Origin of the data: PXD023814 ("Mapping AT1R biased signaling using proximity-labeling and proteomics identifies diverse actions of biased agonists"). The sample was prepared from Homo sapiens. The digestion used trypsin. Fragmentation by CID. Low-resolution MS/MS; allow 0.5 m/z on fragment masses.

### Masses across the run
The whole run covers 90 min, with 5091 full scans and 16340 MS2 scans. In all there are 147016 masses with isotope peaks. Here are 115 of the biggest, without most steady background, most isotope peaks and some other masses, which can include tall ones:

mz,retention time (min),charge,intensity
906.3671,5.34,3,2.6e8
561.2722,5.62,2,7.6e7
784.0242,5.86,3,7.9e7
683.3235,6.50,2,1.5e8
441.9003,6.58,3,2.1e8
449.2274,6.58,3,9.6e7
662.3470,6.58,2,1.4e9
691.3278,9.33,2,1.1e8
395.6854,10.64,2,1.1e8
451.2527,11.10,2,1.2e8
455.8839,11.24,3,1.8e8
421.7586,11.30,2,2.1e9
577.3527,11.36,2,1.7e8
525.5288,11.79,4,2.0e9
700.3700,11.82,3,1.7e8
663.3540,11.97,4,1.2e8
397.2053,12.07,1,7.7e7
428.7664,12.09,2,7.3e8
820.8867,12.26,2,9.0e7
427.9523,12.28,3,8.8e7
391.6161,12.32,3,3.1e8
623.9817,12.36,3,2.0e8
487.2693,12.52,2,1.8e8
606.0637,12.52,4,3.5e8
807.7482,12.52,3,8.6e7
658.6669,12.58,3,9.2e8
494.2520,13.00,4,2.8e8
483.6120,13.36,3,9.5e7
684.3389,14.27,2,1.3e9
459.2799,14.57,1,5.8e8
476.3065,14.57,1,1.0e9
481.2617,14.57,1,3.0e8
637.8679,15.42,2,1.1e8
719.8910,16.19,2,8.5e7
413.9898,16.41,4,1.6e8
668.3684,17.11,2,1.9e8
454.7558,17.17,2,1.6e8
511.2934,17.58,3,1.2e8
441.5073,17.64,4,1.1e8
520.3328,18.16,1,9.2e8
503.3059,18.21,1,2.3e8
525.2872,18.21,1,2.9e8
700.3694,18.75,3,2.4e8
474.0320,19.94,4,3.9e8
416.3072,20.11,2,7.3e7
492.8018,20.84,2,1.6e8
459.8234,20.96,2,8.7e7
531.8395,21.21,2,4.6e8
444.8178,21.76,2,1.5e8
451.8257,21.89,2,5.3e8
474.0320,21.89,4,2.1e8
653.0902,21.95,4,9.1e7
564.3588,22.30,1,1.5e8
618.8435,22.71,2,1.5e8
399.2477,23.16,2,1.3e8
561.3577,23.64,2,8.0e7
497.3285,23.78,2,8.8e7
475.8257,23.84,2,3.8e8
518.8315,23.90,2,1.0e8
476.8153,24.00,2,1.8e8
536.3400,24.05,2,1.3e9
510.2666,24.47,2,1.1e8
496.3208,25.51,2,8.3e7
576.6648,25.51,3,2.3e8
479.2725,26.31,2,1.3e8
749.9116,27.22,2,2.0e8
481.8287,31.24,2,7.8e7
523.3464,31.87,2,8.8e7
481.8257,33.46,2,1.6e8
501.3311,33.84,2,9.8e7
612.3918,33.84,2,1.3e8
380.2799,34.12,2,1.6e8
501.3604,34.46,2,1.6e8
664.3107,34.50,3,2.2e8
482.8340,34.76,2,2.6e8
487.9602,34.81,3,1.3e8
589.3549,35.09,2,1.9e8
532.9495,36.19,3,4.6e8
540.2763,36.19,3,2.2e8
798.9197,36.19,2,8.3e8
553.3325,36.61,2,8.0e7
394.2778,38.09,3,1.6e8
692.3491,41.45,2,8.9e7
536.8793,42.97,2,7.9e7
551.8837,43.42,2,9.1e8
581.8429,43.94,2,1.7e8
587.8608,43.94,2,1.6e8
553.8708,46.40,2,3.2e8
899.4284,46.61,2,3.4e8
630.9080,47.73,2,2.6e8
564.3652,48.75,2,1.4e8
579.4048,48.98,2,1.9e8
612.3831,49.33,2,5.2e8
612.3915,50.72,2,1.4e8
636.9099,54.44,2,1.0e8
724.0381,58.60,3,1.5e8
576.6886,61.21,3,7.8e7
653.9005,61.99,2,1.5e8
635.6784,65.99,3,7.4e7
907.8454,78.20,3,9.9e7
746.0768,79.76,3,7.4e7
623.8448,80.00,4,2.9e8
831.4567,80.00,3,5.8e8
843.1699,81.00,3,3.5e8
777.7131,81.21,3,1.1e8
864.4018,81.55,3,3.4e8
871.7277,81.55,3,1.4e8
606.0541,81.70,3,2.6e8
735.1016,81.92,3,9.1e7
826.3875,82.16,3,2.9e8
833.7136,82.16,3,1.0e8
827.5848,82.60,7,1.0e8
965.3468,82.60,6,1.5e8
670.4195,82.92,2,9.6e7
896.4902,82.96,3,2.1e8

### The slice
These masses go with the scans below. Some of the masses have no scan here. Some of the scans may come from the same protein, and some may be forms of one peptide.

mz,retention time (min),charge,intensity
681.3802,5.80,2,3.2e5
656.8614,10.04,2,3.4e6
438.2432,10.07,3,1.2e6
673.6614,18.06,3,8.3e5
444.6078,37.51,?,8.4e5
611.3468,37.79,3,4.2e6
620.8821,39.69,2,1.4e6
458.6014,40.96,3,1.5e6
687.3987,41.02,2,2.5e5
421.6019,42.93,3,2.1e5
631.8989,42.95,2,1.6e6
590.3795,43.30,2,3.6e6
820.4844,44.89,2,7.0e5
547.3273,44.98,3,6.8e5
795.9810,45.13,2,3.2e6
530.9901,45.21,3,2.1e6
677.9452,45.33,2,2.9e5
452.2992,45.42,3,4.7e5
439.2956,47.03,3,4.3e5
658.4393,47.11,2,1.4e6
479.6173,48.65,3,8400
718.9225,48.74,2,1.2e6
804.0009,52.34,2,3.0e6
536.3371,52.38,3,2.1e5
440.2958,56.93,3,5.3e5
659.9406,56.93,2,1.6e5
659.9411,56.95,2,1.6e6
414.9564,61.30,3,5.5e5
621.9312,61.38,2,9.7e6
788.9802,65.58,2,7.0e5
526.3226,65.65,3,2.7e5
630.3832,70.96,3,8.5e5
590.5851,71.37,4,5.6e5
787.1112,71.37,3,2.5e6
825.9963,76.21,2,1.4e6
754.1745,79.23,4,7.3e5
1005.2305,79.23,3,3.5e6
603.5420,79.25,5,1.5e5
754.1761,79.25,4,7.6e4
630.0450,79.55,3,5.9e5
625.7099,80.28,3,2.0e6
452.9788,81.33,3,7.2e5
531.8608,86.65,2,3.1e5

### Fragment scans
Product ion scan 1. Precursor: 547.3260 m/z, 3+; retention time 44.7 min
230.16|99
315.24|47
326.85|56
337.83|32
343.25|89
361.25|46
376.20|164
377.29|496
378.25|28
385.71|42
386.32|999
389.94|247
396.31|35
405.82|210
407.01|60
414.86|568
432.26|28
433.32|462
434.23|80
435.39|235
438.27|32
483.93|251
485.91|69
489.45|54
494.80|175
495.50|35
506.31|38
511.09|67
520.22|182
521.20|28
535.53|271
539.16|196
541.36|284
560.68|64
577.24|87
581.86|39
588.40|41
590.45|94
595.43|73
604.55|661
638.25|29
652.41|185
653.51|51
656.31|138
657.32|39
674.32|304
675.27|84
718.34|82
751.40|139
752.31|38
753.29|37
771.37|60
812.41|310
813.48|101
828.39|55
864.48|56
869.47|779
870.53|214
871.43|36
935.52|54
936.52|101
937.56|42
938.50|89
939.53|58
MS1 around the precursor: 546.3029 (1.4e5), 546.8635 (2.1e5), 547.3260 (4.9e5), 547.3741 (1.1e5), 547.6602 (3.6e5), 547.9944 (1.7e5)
Assignments: 386.32 -> y6(2+); 869.47 -> b6; 604.55 -> b10(2+); 414.86 -> y7(2+); 377.29 -> y6-H2O(2+); 433.32 -> y2; 812.41 -> b5; 674.32 -> y5; 541.36 -> p-H2O(3+); 483.93 -> b7(2+); 435.39 -> b6(2+); 870.53 -> b6+i; 405.82 -> y7-H2O(2+); 652.41 -> b4; 520.22 -> y3; 494.80 -> y8(2+); 376.20 -> y1; 656.31 -> y5-H2O; 813.48 -> b5+i; 577.24 -> y4; 675.27 -> y5+i; 434.23 -> y2+i; 771.37 -> y6; 828.39 -> y7; 653.51 -> b4+i
Sequence: [TMT6plex]-PLVLC[Carbamidomethyl]GPPGSGK[TMT6plex] (secure, 98%)

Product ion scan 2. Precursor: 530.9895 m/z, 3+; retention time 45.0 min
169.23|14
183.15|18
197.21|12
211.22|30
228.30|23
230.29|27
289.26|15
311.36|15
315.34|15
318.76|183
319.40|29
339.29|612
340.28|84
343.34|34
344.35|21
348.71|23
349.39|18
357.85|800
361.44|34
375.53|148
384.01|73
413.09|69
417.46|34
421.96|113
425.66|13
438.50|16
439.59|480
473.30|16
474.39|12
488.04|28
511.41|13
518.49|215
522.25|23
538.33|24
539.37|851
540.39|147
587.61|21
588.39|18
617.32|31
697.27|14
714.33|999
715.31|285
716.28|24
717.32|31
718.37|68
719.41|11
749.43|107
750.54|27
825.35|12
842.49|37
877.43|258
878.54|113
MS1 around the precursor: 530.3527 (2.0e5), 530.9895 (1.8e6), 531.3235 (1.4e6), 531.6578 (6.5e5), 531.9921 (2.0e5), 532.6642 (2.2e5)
Assignments: 714.33 -> y6; 539.37 -> b3; 357.85 -> y6(2+); 439.59 -> b6(2+); 715.31 -> y6+i; 877.43 -> b6; 518.49 -> y4 or y9-NH3(2+); 318.76 -> b4(2+); 375.53 -> b5(2+); 540.39 -> b3+i; 421.96 -> y7(2+); 878.54 -> b6+i; 749.43 -> b5; 842.49 -> y7; 617.32 -> y5; 488.04 -> b7(2+); 750.54 -> b5+i; 348.71 -> y6-H2O(2+)
Sequence: [TMT6plex]-PLVPLQPVTQNR (secure, 99%)

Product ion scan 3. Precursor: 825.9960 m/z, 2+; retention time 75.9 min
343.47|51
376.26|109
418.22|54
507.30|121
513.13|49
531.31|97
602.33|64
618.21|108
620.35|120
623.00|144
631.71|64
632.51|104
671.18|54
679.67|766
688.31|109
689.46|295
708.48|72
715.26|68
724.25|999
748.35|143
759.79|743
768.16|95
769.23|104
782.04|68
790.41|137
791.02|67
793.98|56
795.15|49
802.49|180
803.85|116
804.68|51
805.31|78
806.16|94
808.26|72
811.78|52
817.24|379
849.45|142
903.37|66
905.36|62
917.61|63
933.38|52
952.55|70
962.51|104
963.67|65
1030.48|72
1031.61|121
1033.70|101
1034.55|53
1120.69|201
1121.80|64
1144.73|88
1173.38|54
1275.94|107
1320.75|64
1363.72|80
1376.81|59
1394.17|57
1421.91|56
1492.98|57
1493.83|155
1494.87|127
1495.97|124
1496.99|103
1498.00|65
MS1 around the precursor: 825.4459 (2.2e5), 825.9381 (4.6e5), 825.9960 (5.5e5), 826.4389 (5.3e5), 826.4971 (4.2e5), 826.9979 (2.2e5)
Assignments: 817.24 -> p-H2O(2+); 689.46 -> b5; 1120.69 -> y8; 802.49 -> b6; 748.35 -> y4; 849.45 -> y5; 507.30 -> y2; 1031.61 -> b8; 620.35 -> y3; 376.26 -> y1; 618.21 -> b4; 962.51 -> y6; 1033.70 -> y7; 531.31 -> b3; 1144.73 -> b9; 903.37 -> b7; 963.67 -> y6+i; 1121.80 -> y8+i; 1320.75 -> y10; 602.33 -> y3-H2O; 418.22 -> b2; 1034.55 -> y7+i
Sequence: [TMT6plex]-TSLSALTQLMK[TMT6plex] (secure, 99%)

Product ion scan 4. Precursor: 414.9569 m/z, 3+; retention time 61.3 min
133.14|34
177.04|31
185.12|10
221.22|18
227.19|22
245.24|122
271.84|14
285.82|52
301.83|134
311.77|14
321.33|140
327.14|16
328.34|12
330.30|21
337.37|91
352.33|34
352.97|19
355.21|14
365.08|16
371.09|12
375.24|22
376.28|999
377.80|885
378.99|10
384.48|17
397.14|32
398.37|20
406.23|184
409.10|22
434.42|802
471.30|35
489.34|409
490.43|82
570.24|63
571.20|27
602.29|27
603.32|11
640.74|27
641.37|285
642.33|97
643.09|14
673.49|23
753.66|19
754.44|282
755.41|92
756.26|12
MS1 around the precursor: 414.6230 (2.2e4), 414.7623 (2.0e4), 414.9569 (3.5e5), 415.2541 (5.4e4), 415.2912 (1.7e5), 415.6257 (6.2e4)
Assignments: 376.28 -> y1; 377.80 -> b5(2+); 434.42 -> b6(2+); 489.34 -> y2; 641.37 -> b4; 754.44 -> b5; 321.33 -> b4(2+); 301.83 -> y3(2+); 245.24 -> y2(2+); 642.33 -> b4+i; 755.41 -> b5+i; 337.37 -> y4(2+); 490.43 -> y2+i; 570.24 -> b3; 602.29 -> y3; 571.20 -> b3+i; 673.49 -> y4; 409.10 -> p-H2O(3+); 330.30 -> a1; 603.32 -> y3+i
Sequence: [TMT6plex]-QLVALLK[TMT6plex] (probable, 90%)

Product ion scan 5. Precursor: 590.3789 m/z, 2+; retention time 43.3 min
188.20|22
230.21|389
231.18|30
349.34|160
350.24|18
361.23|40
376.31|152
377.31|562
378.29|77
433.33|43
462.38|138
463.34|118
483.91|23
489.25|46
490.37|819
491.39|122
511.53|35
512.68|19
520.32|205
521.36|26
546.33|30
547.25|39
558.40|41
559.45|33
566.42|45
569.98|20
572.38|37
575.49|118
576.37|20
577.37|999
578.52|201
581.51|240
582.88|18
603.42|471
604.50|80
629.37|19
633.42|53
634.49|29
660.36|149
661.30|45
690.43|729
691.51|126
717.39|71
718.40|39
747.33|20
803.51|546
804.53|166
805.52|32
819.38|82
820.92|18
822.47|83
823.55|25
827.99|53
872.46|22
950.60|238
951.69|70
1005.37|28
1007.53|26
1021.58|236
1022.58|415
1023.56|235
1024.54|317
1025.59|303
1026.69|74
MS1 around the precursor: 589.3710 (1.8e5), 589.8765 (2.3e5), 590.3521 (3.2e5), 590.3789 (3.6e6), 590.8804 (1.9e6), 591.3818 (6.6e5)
Assignments: 577.37 -> y4; 490.37 -> b2; 690.43 -> y5; 377.31 -> b1; 803.51 -> y6; 603.42 -> b3; 581.51 -> p-H2O(2+); 520.32 -> y3; 578.52 -> y4+i; 804.53 -> b6; 349.34 -> a1; 376.31 -> y1; 660.36 -> b4; 462.38 -> a2; 691.51 -> y5+i; 491.39 -> b2+i; 575.49 -> a3; 463.34 -> y2; 604.50 -> b3+i; 378.29 -> b1+i; 717.39 -> b5; 661.30 -> b4+i; 718.40 -> b5+i; 805.52 -> b6+i; 521.36 -> y3+i
Sequence: [TMT6plex]-FLLGGSK[TMT6plex] (secure, 99%)

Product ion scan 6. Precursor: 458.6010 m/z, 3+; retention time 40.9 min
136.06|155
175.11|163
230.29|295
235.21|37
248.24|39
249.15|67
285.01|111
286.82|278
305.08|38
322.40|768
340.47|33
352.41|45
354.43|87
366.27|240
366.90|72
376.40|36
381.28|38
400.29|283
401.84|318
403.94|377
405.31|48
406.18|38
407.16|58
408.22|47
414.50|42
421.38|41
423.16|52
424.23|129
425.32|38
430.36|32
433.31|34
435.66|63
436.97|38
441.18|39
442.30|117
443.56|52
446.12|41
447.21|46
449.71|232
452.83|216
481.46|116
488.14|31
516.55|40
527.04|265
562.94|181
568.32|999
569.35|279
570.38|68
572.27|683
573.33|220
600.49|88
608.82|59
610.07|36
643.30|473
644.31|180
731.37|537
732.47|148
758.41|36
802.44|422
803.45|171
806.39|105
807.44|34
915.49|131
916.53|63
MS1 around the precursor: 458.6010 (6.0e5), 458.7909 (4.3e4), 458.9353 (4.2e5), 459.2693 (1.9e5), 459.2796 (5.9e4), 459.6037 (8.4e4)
Assignments: 568.32 -> b4; 322.40 -> y5(2+); 572.27 -> y4; 731.37 -> b5; 643.30 -> y5; 802.44 -> b6; 403.94 -> y6(2+); 401.84 -> b6(2+); 230.29 -> y3(2+); 400.29 -> b2; 569.35 -> b4+i; 286.82 -> y4(2+); 527.04 -> b8(2+); 366.27 -> b5(2+); 573.33 -> y4+i; 452.83 -> p-H2O(3+); 644.31 -> y5+i; 803.45 -> b6+i; 175.11 -> y1; 136.06 -> Imm-Y; 732.47 -> b5+i; 915.49 -> b7; 806.39 -> y6; 600.49 -> b9(2+); 916.53 -> b7+i; 441.18 -> y3-H2O; 305.08 -> y2-NH3; 807.44 -> y6+i
Sequence: [TMT6plex]-IGPAYALHFR (secure, 99%)

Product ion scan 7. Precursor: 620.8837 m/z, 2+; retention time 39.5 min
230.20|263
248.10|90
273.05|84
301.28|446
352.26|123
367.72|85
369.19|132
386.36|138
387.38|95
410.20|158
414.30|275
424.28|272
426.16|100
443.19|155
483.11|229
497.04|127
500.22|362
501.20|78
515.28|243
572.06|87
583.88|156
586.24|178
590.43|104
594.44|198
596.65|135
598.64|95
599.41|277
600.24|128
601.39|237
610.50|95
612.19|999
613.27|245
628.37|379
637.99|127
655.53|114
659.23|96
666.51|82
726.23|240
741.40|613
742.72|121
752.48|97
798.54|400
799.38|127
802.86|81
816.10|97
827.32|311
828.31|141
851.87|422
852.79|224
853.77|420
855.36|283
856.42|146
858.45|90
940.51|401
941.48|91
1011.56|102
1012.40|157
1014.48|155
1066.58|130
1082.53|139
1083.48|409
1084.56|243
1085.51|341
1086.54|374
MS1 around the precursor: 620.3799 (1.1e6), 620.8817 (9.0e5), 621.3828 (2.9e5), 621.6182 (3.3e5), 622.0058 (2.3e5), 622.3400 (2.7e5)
Assignments: 612.19 -> p-H2O(2+); 741.40 -> b5; 301.28 -> b1; 940.51 -> y9; 798.54 -> b6; 628.37 -> b4; 500.22 -> y5; 827.32 -> y8; 855.36 -> b7; 414.30 -> b2; 515.28 -> b3; 726.23 -> y7; 443.19 -> y4; 856.42 -> b7+i; 828.31 -> y8+i; 386.36 -> y3 or a2; 369.19 -> y3-NH3; 1066.58 -> b9; 799.38 -> b6+i; 426.16 -> y4-NH3; 610.50 -> b4-H2O; 941.48 -> y9+i; 273.05 -> a1; 501.20 -> y5+i
Sequence: [TMT6plex]-ALTLLGGPNR (secure, 99%)

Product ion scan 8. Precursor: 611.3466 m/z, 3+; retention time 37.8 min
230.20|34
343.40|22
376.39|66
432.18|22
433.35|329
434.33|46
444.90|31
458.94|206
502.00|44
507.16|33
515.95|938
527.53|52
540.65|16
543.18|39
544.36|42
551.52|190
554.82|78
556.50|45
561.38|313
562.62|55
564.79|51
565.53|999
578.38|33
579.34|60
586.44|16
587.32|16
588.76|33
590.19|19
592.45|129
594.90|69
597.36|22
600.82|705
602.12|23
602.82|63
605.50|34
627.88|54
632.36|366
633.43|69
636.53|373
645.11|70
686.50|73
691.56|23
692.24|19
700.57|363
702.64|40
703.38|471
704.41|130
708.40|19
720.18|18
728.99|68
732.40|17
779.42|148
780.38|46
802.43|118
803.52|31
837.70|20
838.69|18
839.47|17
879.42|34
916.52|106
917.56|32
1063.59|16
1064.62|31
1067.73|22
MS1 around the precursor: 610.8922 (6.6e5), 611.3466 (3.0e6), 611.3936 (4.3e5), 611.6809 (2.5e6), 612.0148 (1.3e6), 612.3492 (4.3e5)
Assignments: 565.53 -> b8(2+); 515.95 -> b7(2+); 600.82 -> b9(2+); 703.38 -> y5; 636.53 -> y10(2+) or b10(2+); 632.36 -> y4; 700.57 -> b11(2+); 433.35 -> y2; 561.38 -> y3 or b3; 458.94 -> y7(2+) or b6(2+); 779.42 -> b5; 704.41 -> y5+i; 802.43 -> y6; 916.52 -> y7 or b6; 633.43 -> y4+i; 728.99 -> b12(2+); 376.39 -> y1; 527.53 -> y8(2+); 780.38 -> b5+i; 434.33 -> y2+i; 803.52 -> y6+i; 708.40 -> b4
Sequence: [TMT6plex]-MISFAHNVAAQGK[TMT6plex] (secure, 99%)

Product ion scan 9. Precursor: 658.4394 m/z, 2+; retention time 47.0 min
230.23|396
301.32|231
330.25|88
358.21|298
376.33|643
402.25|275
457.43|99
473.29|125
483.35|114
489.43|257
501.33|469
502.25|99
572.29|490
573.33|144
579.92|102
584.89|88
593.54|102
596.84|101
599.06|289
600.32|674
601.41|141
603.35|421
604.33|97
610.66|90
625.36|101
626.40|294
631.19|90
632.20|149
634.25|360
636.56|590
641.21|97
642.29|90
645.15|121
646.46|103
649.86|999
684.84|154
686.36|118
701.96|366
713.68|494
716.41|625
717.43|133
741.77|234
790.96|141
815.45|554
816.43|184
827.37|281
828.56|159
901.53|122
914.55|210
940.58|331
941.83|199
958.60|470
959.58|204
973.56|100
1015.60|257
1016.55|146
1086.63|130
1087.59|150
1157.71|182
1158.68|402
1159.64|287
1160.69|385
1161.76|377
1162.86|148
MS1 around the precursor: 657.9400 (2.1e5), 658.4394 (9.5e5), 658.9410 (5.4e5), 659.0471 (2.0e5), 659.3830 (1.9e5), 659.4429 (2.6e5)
Assignments: 649.86 -> p-H2O(2+); 600.32 -> b4; 376.33 -> y1; 716.41 -> y4; 815.45 -> y5; 501.33 -> b3; 603.35 -> y3; 940.58 -> b7; 358.21 -> y1-H2O; 827.37 -> b6; 402.25 -> b2; 489.43 -> y2; 1015.60 -> y7; 914.55 -> y6; 816.43 -> y5+i; 828.56 -> b6+i; 1016.55 -> y7+i; 601.41 -> b4+i; 717.43 -> y4+i; 473.29 -> a3; 483.35 -> b3-H2O; 502.25 -> b3+i; 604.33 -> y3+i
Sequence: [TMT6plex]-ATVVLNIK[TMT6plex] (secure, 99%)

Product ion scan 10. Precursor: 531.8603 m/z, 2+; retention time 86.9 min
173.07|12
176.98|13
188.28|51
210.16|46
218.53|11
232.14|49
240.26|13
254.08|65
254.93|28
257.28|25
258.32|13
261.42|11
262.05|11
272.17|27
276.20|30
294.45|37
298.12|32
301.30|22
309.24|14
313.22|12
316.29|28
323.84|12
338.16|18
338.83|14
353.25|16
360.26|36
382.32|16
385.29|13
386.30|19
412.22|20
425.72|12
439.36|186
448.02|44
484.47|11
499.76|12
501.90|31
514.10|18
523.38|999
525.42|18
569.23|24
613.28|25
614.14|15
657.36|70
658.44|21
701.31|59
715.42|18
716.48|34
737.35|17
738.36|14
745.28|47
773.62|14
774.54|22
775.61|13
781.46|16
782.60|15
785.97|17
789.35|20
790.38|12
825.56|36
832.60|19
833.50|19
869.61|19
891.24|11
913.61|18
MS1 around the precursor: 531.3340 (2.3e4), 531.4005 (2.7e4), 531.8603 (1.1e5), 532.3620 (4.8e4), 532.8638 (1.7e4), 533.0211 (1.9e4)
Assignments: no assignments
Sequence: no reliable match

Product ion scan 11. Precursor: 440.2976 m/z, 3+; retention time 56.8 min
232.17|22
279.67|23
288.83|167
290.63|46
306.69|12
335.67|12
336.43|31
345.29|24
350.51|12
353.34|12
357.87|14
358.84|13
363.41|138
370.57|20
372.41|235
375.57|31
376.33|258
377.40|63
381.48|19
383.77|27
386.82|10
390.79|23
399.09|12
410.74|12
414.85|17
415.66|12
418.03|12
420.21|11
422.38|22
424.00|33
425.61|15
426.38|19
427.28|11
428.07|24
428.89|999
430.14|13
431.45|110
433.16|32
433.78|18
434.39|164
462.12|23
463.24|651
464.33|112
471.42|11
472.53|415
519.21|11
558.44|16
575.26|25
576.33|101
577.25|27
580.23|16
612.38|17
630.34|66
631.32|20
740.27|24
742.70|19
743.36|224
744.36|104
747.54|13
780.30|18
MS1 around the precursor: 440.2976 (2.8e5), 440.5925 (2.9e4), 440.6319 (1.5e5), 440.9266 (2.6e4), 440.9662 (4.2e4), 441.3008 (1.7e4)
Assignments: 428.89 -> b6(2+); 463.24 -> y2; 472.53 -> b7(2+); 376.33 -> y1; 372.41 -> b5(2+); 743.36 -> b5; 288.83 -> y3(2+); 434.39 -> p-H2O(3+); 363.41 -> b5-H2O(2+); 464.33 -> y2+i; 744.36 -> b5+i; 576.33 -> y3; 630.34 -> b4; 377.40 -> y1+i; 577.25 -> y3+i; 345.29 -> y4(2+); 232.17 -> y2(2+); 631.32 -> b4+i
Sequence: [TMT6plex]-LVSTLISK[TMT6plex] (probable, 85%)

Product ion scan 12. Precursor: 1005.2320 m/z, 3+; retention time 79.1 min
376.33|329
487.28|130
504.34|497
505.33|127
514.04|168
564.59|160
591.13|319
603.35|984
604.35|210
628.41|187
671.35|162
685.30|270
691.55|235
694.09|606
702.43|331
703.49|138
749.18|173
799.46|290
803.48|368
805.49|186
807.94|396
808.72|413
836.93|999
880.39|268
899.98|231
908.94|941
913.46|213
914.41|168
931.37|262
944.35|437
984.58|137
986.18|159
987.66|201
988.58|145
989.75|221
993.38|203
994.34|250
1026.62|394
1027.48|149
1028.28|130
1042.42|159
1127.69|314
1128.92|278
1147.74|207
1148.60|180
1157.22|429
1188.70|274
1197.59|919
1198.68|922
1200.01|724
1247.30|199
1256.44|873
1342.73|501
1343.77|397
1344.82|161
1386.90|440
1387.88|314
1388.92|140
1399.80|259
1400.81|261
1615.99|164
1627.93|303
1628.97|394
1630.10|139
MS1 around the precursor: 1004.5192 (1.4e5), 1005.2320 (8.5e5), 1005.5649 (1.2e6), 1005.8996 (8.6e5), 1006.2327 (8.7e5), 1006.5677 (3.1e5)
Assignments: 836.93 -> y14(2+); 603.35 -> y3; 908.94 -> y16(2+); 1198.68 -> b10; 694.09 -> y11(2+); 1342.73 -> b12; 504.34 -> y2; 1386.90 -> y11; 944.35 -> y17(2+); 1343.77 -> b12+i; 807.94 -> y13(2+); 1026.62 -> b8; 803.48 -> y5; 702.43 -> y4; 376.33 -> y1; 1127.69 -> b9; 1387.88 -> y11+i; 1627.93 -> b15; 799.46 -> b6; 1188.70 -> y9; 880.39 -> y15(2+); 1400.81 -> b13+i; 1399.80 -> b13; 691.55 -> b13-H2O(2+); 913.46 -> b7 or b17(2+); 604.35 -> y3+i; 1147.74 -> b22-H2O(2+); 628.41 -> b11(2+); 805.49 -> b15-H2O(2+); 749.18 -> b14(2+); 514.04 -> b8(2+); 671.35 -> b5; 564.59 -> b9(2+); 1027.48 -> b8+i; 703.49 -> y4+i; 984.58 -> y7-H2O; 487.28 -> b3; 505.33 -> y2+i
Sequence: [TMT6plex]-SLGALQNLTAGSGPMPTSVAQTVVQK[TMT6plex] (secure, 99%)

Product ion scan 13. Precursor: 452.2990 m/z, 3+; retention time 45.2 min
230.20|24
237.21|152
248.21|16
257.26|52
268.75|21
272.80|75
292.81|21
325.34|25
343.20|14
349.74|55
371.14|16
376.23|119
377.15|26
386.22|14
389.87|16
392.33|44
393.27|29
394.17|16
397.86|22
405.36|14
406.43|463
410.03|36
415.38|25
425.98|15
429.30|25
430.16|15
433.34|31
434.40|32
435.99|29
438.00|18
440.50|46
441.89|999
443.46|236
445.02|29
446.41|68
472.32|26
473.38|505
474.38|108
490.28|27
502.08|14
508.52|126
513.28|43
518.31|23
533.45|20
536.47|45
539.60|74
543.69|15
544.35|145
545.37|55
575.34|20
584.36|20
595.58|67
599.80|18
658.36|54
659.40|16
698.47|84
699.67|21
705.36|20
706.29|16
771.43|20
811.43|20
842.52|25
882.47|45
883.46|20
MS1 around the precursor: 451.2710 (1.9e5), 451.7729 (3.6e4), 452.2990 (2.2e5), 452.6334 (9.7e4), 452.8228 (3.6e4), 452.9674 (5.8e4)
Assignments: 441.89 -> b6(2+); 473.38 -> y2; 406.43 -> b5(2+); 237.21 -> y2(2+); 544.35 -> y3; 376.23 -> y1; 474.38 -> y2+i; 698.47 -> b4; 349.74 -> b4(2+); 545.37 -> y3+i; 490.28 -> b7(2+); 377.15 -> y1+i; 811.43 -> b5
Sequence: [TMT6plex]-LLNQIAPK[TMT6plex] (secure, 98%)

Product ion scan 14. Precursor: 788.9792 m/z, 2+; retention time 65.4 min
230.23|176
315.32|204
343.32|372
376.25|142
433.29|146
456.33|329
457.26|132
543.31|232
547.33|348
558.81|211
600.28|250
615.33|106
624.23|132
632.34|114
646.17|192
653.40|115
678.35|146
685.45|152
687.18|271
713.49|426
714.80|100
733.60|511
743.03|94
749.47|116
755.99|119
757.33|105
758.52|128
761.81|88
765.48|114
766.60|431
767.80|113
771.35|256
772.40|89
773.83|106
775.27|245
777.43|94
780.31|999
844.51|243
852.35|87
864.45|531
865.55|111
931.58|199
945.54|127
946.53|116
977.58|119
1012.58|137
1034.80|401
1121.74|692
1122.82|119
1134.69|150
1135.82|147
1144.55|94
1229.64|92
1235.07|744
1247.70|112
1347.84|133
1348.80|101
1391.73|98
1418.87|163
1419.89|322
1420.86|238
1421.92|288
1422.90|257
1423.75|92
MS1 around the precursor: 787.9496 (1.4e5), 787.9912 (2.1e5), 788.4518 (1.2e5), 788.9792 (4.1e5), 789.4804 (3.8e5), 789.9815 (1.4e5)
Assignments: 780.31 -> p-H2O(2+); 1235.07 -> y10; 1121.74 -> y9; 864.45 -> y6; 733.60 -> y5; 713.49 -> b5; 1034.80 -> y8; 343.32 -> b1; 547.33 -> y3; 456.33 -> b2; 600.28 -> b4; 844.51 -> b6; 543.31 -> b3; 315.32 -> a1; 931.58 -> b7; 646.17 -> y4; 433.29 -> y2; 376.25 -> y1; 1012.58 -> b8-H2O; 457.26 -> b2+i; 977.58 -> y7; 1122.82 -> y9+i; 865.55 -> y6+i; 1144.55 -> b9
Sequence: [TMT6plex]-ILSGIMSVNGK[TMT6plex] (secure, 99%)

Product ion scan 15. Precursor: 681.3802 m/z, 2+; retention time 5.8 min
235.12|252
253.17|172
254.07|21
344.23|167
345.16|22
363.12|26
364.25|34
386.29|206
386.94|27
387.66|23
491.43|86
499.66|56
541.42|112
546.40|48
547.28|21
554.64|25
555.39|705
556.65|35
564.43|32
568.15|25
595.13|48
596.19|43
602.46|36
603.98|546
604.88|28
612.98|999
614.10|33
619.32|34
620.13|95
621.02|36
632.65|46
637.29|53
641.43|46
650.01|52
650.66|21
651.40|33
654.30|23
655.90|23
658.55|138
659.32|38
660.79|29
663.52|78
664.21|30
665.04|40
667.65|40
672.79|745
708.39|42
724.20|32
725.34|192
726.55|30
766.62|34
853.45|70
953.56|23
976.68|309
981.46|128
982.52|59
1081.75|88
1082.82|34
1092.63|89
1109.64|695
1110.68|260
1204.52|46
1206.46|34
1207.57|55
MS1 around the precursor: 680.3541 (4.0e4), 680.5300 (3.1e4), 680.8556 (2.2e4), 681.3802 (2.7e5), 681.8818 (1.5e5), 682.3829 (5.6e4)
Assignments: 672.79 -> p-H2O(2+); 555.39 -> b7(2+); 1109.64 -> b7; 603.98 -> b8(2+); 976.68 -> y8; 1110.68 -> b7+i; 235.12 -> y2-H2O; 386.29 -> b1; 725.34 -> b4; 253.17 -> y2; 981.46 -> b6; 1092.63 -> b7-NH3; 491.43 -> b6(2+); 853.45 -> b5; 982.52 -> b6+i; 637.29 -> y5; 708.39 -> b4-NH3; 364.25 -> y3-NH3; 619.32 -> y5-H2O; 953.56 -> a6
Sequence: [TMT6plex]-RPLEQQQPH (secure, 99%)

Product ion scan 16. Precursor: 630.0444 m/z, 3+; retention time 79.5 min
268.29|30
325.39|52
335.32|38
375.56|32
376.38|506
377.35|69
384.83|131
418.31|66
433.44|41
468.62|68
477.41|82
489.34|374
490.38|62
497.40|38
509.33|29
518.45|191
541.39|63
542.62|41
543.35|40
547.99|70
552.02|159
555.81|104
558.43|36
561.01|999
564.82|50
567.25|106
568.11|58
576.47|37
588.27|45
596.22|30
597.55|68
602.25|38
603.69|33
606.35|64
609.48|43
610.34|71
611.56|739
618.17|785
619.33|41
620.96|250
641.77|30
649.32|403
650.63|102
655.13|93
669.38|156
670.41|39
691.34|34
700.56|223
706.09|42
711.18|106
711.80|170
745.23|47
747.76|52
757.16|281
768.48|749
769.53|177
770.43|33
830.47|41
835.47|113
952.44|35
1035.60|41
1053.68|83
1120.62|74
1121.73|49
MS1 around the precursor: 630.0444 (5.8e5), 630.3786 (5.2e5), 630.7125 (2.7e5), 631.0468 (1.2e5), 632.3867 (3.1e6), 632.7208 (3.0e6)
Assignments: 561.01 -> y7(2+); 768.48 -> b5; 611.56 -> b9-H2O(2+); 376.38 -> y1; 649.32 -> y3; 489.34 -> y2; 757.16 -> b11(2+); 700.56 -> b10(2+); 518.45 -> b8-H2O(2+); 769.53 -> b5+i; 552.02 -> y7-H2O(2+); 669.38 -> b4; 384.83 -> b5(2+); 835.47 -> y4; 1053.68 -> b8; 1120.62 -> y7; 610.34 -> y8(2+); 377.35 -> y1+i; 418.31 -> y4(2+); 541.39 -> b3; 490.38 -> y2+i; 1121.73 -> y7+i; 433.44 -> b6(2+); 1035.60 -> b8-H2O; 670.41 -> b4+i
Sequence: [TMT6plex]-IVVQVPSTWC[Carbamidomethyl]LK[TMT6plex] (secure, 99%)

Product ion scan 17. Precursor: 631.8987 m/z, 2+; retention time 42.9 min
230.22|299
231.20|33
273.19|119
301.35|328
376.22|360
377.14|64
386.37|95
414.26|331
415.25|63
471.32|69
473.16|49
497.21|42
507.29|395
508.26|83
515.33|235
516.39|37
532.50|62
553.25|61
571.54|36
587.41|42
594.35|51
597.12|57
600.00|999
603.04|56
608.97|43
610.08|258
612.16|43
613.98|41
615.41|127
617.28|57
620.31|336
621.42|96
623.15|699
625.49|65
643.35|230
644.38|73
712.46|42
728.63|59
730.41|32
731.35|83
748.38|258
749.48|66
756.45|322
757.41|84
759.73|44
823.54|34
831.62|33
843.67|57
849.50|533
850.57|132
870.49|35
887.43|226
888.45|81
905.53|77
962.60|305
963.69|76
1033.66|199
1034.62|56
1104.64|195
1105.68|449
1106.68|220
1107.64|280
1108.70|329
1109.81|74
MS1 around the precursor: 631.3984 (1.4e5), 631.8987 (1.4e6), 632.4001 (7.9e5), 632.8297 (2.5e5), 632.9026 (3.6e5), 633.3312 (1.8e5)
Relative to scan 3, this peptide measures about 388.19 Da lighter. Shared peaks include that scan's y1, y2, y3, y4, y5 and y6. Moved by the same mass: scan 3's b5 to 301.35 (b1 here), b6 to 414.26 (b2 here), b7 to 515.33 (b3 here), b8 to 643.35 (b4 here), b9 to 756.45 (b5 here).
Assignments: 623.15 -> p-H2O(2+); 849.50 -> y5; 507.29 -> y2; 376.22 -> y1; 620.31 -> y3; 414.26 -> b2; 301.35 -> b1; 756.45 -> b5; 962.60 -> y6; 748.38 -> y4; 515.33 -> b3; 643.35 -> b4; 887.43 -> b6; 850.57 -> y5+i; 615.41 -> a4; 273.19 -> a1; 621.42 -> y3+i; 386.37 -> a2; 757.41 -> b5+i; 508.26 -> y2+i; 731.35 -> y4-NH3; 888.45 -> b6+i; 963.69 -> y6+i; 644.38 -> b4+i; 749.48 -> y4+i; 625.49 -> b4-H2O; 377.14 -> y1+i; 415.25 -> b2+i; 497.21 -> b3-H2O; 516.39 -> b3+i; 870.49 -> b6-NH3; 831.62 -> y5-H2O; 730.41 -> y4-H2O
Sequence: [TMT6plex]-ALTQLMK[TMT6plex] (secure, 99%)

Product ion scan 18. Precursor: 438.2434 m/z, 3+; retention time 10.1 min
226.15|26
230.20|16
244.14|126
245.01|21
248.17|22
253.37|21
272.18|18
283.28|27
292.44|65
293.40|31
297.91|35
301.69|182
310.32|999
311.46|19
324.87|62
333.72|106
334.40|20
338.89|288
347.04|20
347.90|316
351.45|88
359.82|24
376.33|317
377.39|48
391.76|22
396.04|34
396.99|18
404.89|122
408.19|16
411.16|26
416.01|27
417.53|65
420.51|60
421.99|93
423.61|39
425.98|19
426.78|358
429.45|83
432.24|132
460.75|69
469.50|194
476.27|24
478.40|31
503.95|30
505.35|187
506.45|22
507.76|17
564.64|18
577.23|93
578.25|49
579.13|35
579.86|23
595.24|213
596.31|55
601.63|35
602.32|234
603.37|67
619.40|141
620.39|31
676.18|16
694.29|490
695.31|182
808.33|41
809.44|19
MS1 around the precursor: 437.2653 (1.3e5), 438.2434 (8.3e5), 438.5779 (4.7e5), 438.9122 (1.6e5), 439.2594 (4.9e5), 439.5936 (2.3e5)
Assignments: 310.32 -> y3(2+); 694.29 -> b4; 376.33 -> y1; 347.90 -> b4(2+); 338.89 -> b4-H2O(2+); 602.32 -> y3-NH3; 595.24 -> b3; 469.50 -> b6(2+); 505.35 -> y2; 695.31 -> b4+i; 619.40 -> y3; 432.24 -> p-H2O(3+); 404.89 -> b5(2+); 577.23 -> b3-H2O; 603.37 -> y3-NH3+i; 596.31 -> b3+i; 377.39 -> y1+i; 808.33 -> b5; 620.39 -> y3+i; 359.82 -> y4(2+); 506.45 -> y2+i; 809.44 -> b5+i
Sequence: [TMT6plex]-YDSVNEK[TMT6plex] (secure, 99%)

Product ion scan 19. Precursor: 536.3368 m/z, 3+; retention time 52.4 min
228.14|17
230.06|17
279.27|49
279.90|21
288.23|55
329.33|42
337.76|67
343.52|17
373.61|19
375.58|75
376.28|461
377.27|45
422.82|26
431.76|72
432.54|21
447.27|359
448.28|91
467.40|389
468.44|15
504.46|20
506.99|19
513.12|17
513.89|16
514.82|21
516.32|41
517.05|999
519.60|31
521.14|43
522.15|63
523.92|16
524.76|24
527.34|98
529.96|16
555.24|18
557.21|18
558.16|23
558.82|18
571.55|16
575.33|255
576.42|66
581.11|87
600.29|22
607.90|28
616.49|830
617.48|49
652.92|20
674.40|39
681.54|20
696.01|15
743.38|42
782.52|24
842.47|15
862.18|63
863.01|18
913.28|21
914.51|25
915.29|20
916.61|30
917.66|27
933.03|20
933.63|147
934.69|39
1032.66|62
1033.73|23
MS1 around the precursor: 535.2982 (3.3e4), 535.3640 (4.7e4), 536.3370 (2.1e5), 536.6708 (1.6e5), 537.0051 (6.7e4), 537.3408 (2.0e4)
Assignments: 517.05 -> b8(2+); 616.49 -> b10(2+); 376.28 -> y1; 467.40 -> b7(2+); 447.27 -> y2; 575.33 -> y3; 933.63 -> b7; 448.28 -> y2+i; 581.11 -> b9(2+); 431.76 -> b6(2+); 337.76 -> y4(2+); 576.42 -> y3+i; 1032.66 -> b8; 288.23 -> y3(2+); 377.27 -> y1+i; 329.33 -> b1; 934.69 -> b7+i; 674.40 -> y4; 422.82 -> b6-H2O(2+); 1033.73 -> b8+i
Sequence: [TMT6plex]-VLLGSYAVQAK[TMT6plex] (secure, 99%)

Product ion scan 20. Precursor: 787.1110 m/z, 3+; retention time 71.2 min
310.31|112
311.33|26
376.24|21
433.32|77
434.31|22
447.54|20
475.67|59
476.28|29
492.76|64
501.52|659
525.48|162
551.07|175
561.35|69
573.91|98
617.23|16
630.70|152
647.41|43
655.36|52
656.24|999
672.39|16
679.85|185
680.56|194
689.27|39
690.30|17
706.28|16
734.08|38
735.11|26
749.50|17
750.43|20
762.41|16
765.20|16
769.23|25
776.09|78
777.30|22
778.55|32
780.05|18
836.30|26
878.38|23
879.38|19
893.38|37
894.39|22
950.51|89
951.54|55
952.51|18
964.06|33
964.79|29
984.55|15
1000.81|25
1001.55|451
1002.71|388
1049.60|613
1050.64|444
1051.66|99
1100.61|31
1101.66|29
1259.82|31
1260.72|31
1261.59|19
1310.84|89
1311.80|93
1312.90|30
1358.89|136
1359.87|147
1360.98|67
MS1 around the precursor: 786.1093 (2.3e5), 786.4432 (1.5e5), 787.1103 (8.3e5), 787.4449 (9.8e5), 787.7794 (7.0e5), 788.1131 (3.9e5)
Assignments: 656.24 -> y10(2+); 501.52 -> y7(2+); 1049.60 -> b7; 1001.55 -> y7; 1050.64 -> b7+i; 679.85 -> b10(2+); 551.07 -> y8(2+); 525.48 -> b7(2+); 630.70 -> b9(2+); 1358.89 -> b10; 573.91 -> b8(2+); 950.51 -> b6; 1310.84 -> y10; 433.32 -> y2; 561.35 -> y3; 951.54 -> b6+i; 734.08 -> y12(2+); 893.38 -> b5; 964.06 -> b15(2+); 1259.82 -> b9; 1100.61 -> y8; 434.31 -> y2+i; 894.39 -> b5+i; 376.24 -> y1
Sequence: [TMT6plex]-NWSYLGVPIVPQSQQGK[TMT6plex] (secure, 99%)

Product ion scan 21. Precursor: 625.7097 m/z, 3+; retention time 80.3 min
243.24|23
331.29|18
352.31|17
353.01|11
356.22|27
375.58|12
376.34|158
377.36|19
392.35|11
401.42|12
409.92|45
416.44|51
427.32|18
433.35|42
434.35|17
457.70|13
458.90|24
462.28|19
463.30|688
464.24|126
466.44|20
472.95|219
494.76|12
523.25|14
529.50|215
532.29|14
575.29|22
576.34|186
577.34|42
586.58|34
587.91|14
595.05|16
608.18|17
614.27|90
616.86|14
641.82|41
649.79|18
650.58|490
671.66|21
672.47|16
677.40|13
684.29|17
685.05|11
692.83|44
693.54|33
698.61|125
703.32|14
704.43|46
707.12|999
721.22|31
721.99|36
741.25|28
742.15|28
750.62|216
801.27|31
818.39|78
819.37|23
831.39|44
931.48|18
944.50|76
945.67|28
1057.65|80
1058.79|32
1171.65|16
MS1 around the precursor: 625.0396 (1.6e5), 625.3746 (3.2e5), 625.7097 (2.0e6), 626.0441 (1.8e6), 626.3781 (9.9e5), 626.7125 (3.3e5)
Assignments: 707.12 -> b10(2+); 463.30 -> y2; 650.58 -> b9(2+); 472.95 -> b6(2+); 750.62 -> b11(2+); 529.50 -> b7(2+); 576.34 -> y3; 376.34 -> y1; 464.24 -> y2+i; 1057.65 -> b7; 818.39 -> y5; 944.50 -> b6; 704.43 -> y4; 409.92 -> y5(2+); 831.39 -> b5; 1058.79 -> b7+i; 945.67 -> b6+i; 819.37 -> y5+i; 575.29 -> b3; 377.36 -> y1+i; 1171.65 -> b8
Sequence: [TMT6plex]-TPFQQIINQISK[TMT6plex] (secure, 99%)

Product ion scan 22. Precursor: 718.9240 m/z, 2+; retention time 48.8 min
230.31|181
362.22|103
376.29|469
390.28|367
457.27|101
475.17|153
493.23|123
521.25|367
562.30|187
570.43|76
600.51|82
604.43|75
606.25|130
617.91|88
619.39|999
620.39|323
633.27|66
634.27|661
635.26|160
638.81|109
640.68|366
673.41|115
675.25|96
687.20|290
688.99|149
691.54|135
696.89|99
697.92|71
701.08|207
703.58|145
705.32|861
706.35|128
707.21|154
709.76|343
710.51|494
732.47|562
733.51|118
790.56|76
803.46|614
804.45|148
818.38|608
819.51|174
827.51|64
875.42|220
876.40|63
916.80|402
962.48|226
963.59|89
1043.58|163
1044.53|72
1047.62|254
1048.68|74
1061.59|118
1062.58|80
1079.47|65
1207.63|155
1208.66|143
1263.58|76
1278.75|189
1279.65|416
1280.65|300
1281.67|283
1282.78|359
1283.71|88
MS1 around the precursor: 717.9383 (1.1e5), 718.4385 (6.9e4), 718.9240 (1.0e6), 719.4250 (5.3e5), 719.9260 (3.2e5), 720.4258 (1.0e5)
Assignments: 619.39 -> y4; 705.32 -> b4; 634.27 -> b3; 803.46 -> y6; 818.38 -> b5; 732.47 -> y5; 376.29 -> y1; 521.25 -> b2; 390.28 -> b1; 709.76 -> p-H2O(2+); 620.39 -> y4+i; 1047.62 -> y8; 962.48 -> b7; 875.42 -> b6; 562.30 -> y3; 819.51 -> b5+i; 1043.58 -> b8-H2O; 635.26 -> b3+i; 475.17 -> y2; 804.45 -> y6+i; 606.25 -> a3; 706.35 -> b4+i; 493.23 -> a2; 733.51 -> y5+i; 1061.59 -> b8; 362.22 -> a1; 457.27 -> y2-H2O; 963.59 -> b7+i; 1062.58 -> b8+i; 790.56 -> a5; 1048.68 -> y8+i; 876.40 -> b6+i
Sequence: [TMT6plex]-C[Carbamidomethyl]MLALGSVK[TMT6plex] (secure, 99%)

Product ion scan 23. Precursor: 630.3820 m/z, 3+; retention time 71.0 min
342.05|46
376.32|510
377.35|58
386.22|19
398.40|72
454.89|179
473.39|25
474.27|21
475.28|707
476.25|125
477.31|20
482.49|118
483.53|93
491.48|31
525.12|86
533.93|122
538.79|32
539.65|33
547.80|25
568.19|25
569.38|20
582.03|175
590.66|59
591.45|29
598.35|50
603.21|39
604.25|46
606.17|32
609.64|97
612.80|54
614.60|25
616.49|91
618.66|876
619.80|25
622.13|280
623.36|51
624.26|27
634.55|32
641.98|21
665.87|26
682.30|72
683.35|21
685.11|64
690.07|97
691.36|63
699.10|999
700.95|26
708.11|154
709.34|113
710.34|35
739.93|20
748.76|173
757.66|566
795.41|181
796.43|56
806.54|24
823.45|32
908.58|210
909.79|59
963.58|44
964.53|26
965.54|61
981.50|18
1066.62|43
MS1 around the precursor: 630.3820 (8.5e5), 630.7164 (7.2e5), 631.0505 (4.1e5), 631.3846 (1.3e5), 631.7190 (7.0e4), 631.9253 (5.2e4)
Assignments: 699.10 -> b11-H2O(2+); 475.28 -> y2; 757.66 -> b12(2+); 376.32 -> y1; 908.58 -> b6; 795.41 -> b5; 454.89 -> b6(2+); 582.03 -> b9-H2O(2+); 708.11 -> b11(2+); 476.25 -> y2+i; 533.93 -> b8(2+); 709.34 -> y4; 682.30 -> b4; 691.36 -> y4-H2O; 965.54 -> b7; 377.35 -> y1+i; 796.43 -> b5+i; 1066.62 -> b8; 710.34 -> y4+i; 823.45 -> y5; 547.80 -> y8(2+); 683.35 -> b4+i; 981.50 -> y7
Sequence: [TMT6plex]-PNLQILGTNSFVK[TMT6plex] (secure, 99%)

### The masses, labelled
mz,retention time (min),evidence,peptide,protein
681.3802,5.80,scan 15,[TMT6plex]-RPLEQQQPH,LASP1
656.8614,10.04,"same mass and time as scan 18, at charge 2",[TMT6plex]-YDSVNEK[TMT6plex],PCDH7
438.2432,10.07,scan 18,[TMT6plex]-YDSVNEK[TMT6plex],PCDH7
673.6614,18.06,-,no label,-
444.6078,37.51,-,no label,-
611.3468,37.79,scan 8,[TMT6plex]-MISFAHNVAAQGK[TMT6plex],GDI2
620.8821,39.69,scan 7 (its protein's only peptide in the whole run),[TMT6plex]-ALTLLGGPNR,EDC3 (rests on one peptide)
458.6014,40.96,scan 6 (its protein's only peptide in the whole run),[TMT6plex]-IGPAYALHFR,EPB41L4B (rests on one peptide)
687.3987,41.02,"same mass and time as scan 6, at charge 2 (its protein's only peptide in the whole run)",[TMT6plex]-IGPAYALHFR,EPB41L4B (rests on one peptide)
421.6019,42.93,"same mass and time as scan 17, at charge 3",[TMT6plex]-ALTQLMK[TMT6plex],STXBP3
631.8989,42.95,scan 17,[TMT6plex]-ALTQLMK[TMT6plex],STXBP3
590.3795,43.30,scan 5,[TMT6plex]-FLLGGSK[TMT6plex],GARRE1
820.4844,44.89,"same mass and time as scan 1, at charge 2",[TMT6plex]-PLVLC[Carbamidomethyl]GPPGSGK[TMT6plex],DYNC1H1
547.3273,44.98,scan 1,[TMT6plex]-PLVLC[Carbamidomethyl]GPPGSGK[TMT6plex],DYNC1H1
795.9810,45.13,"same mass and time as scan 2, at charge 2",[TMT6plex]-PLVPLQPVTQNR,PKP2
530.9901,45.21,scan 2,[TMT6plex]-PLVPLQPVTQNR,PKP2
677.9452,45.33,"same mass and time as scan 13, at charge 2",[TMT6plex]-LLNQIAPK[TMT6plex],PLS3 (or a close relative)
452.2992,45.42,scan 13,[TMT6plex]-LLNQIAPK[TMT6plex],PLS3 (or a close relative)
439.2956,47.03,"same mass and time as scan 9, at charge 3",[TMT6plex]-ATVVLNIK[TMT6plex],PCDH7
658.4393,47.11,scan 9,[TMT6plex]-ATVVLNIK[TMT6plex],PCDH7
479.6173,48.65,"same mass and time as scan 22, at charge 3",[TMT6plex]-C[Carbamidomethyl]MLALGSVK[TMT6plex],IPO9
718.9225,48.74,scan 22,[TMT6plex]-C[Carbamidomethyl]MLALGSVK[TMT6plex],IPO9
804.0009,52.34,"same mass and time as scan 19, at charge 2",[TMT6plex]-VLLGSYAVQAK[TMT6plex],EZR
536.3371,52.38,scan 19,[TMT6plex]-VLLGSYAVQAK[TMT6plex],EZR
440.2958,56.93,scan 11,[TMT6plex]-LVSTLISK[TMT6plex],IPO9
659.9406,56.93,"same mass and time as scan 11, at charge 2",[TMT6plex]-LVSTLISK[TMT6plex],IPO9
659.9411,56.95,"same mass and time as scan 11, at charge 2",[TMT6plex]-LVSTLISK[TMT6plex],IPO9
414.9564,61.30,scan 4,[TMT6plex]-QLVALLK[TMT6plex],EPN2 (or a close relative)
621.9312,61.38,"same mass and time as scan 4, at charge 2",[TMT6plex]-QLVALLK[TMT6plex],EPN2 (or a close relative)
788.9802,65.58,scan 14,[TMT6plex]-ILSGIMSVNGK[TMT6plex],GDI2 (or a close relative)
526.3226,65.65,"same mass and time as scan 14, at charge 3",[TMT6plex]-ILSGIMSVNGK[TMT6plex],GDI2 (or a close relative)
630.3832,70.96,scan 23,[TMT6plex]-PNLQILGTNSFVK[TMT6plex],EFR3B
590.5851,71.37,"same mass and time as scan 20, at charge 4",[TMT6plex]-NWSYLGVPIVPQSQQGK[TMT6plex],STXBP3
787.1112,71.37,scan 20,[TMT6plex]-NWSYLGVPIVPQSQQGK[TMT6plex],STXBP3
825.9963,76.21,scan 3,[TMT6plex]-TSLSALTQLMK[TMT6plex],STXBP3
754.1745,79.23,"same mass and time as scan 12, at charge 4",[TMT6plex]-SLGALQNLTAGSGPMPTSVAQTVVQK[TMT6plex],PKP2
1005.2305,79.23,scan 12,[TMT6plex]-SLGALQNLTAGSGPMPTSVAQTVVQK[TMT6plex],PKP2
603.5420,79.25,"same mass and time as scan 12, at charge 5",[TMT6plex]-SLGALQNLTAGSGPMPTSVAQTVVQK[TMT6plex],PKP2
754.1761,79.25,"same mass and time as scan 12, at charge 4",[TMT6plex]-SLGALQNLTAGSGPMPTSVAQTVVQK[TMT6plex],PKP2
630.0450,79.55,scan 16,[TMT6plex]-IVVQVPSTWC[Carbamidomethyl]LK[TMT6plex],GARRE1
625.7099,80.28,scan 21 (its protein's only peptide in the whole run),[TMT6plex]-TPFQQIINQISK[TMT6plex],TTK (rests on one peptide)
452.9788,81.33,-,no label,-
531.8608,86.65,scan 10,no label,-

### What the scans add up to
- Scans 2 and 12: 2 peptides of Plakophilin-2 (PKP2, Q99959). These scans cover residues 273-284 and 702-727 of its 881 residues.
- Scans 3, 17 and 20: 3 peptides of Syntaxin-binding protein 3 (STXBP3, O00186). These scans cover residues 322-332 and 441-457 of its 592 residues.
- Scans 5 and 16: 2 peptides of Granule associated Rac and RHOG effector protein 1 (GARRE1, O15063). These scans cover residues 17-23 and 446-457 of its 1070 residues.
- Scans 8 and 14: 2 peptides of Rab GDP dissociation inhibitor beta (GDI2, P50395). These scans cover residues 18-28 and 336-348 of its 445 residues. 1 of the peptides could also come from a close relative.
- Scans 9 and 18: 2 peptides of Protocadherin-7 (PCDH7, O60245). These scans cover residues 399-406 and 964-970 of its 1069 residues.
- Scans 11 and 22: 2 peptides of Importin-9 (IPO9, Q96P70). These scans cover residues 450-458 and 766-773 of its 1041 residues.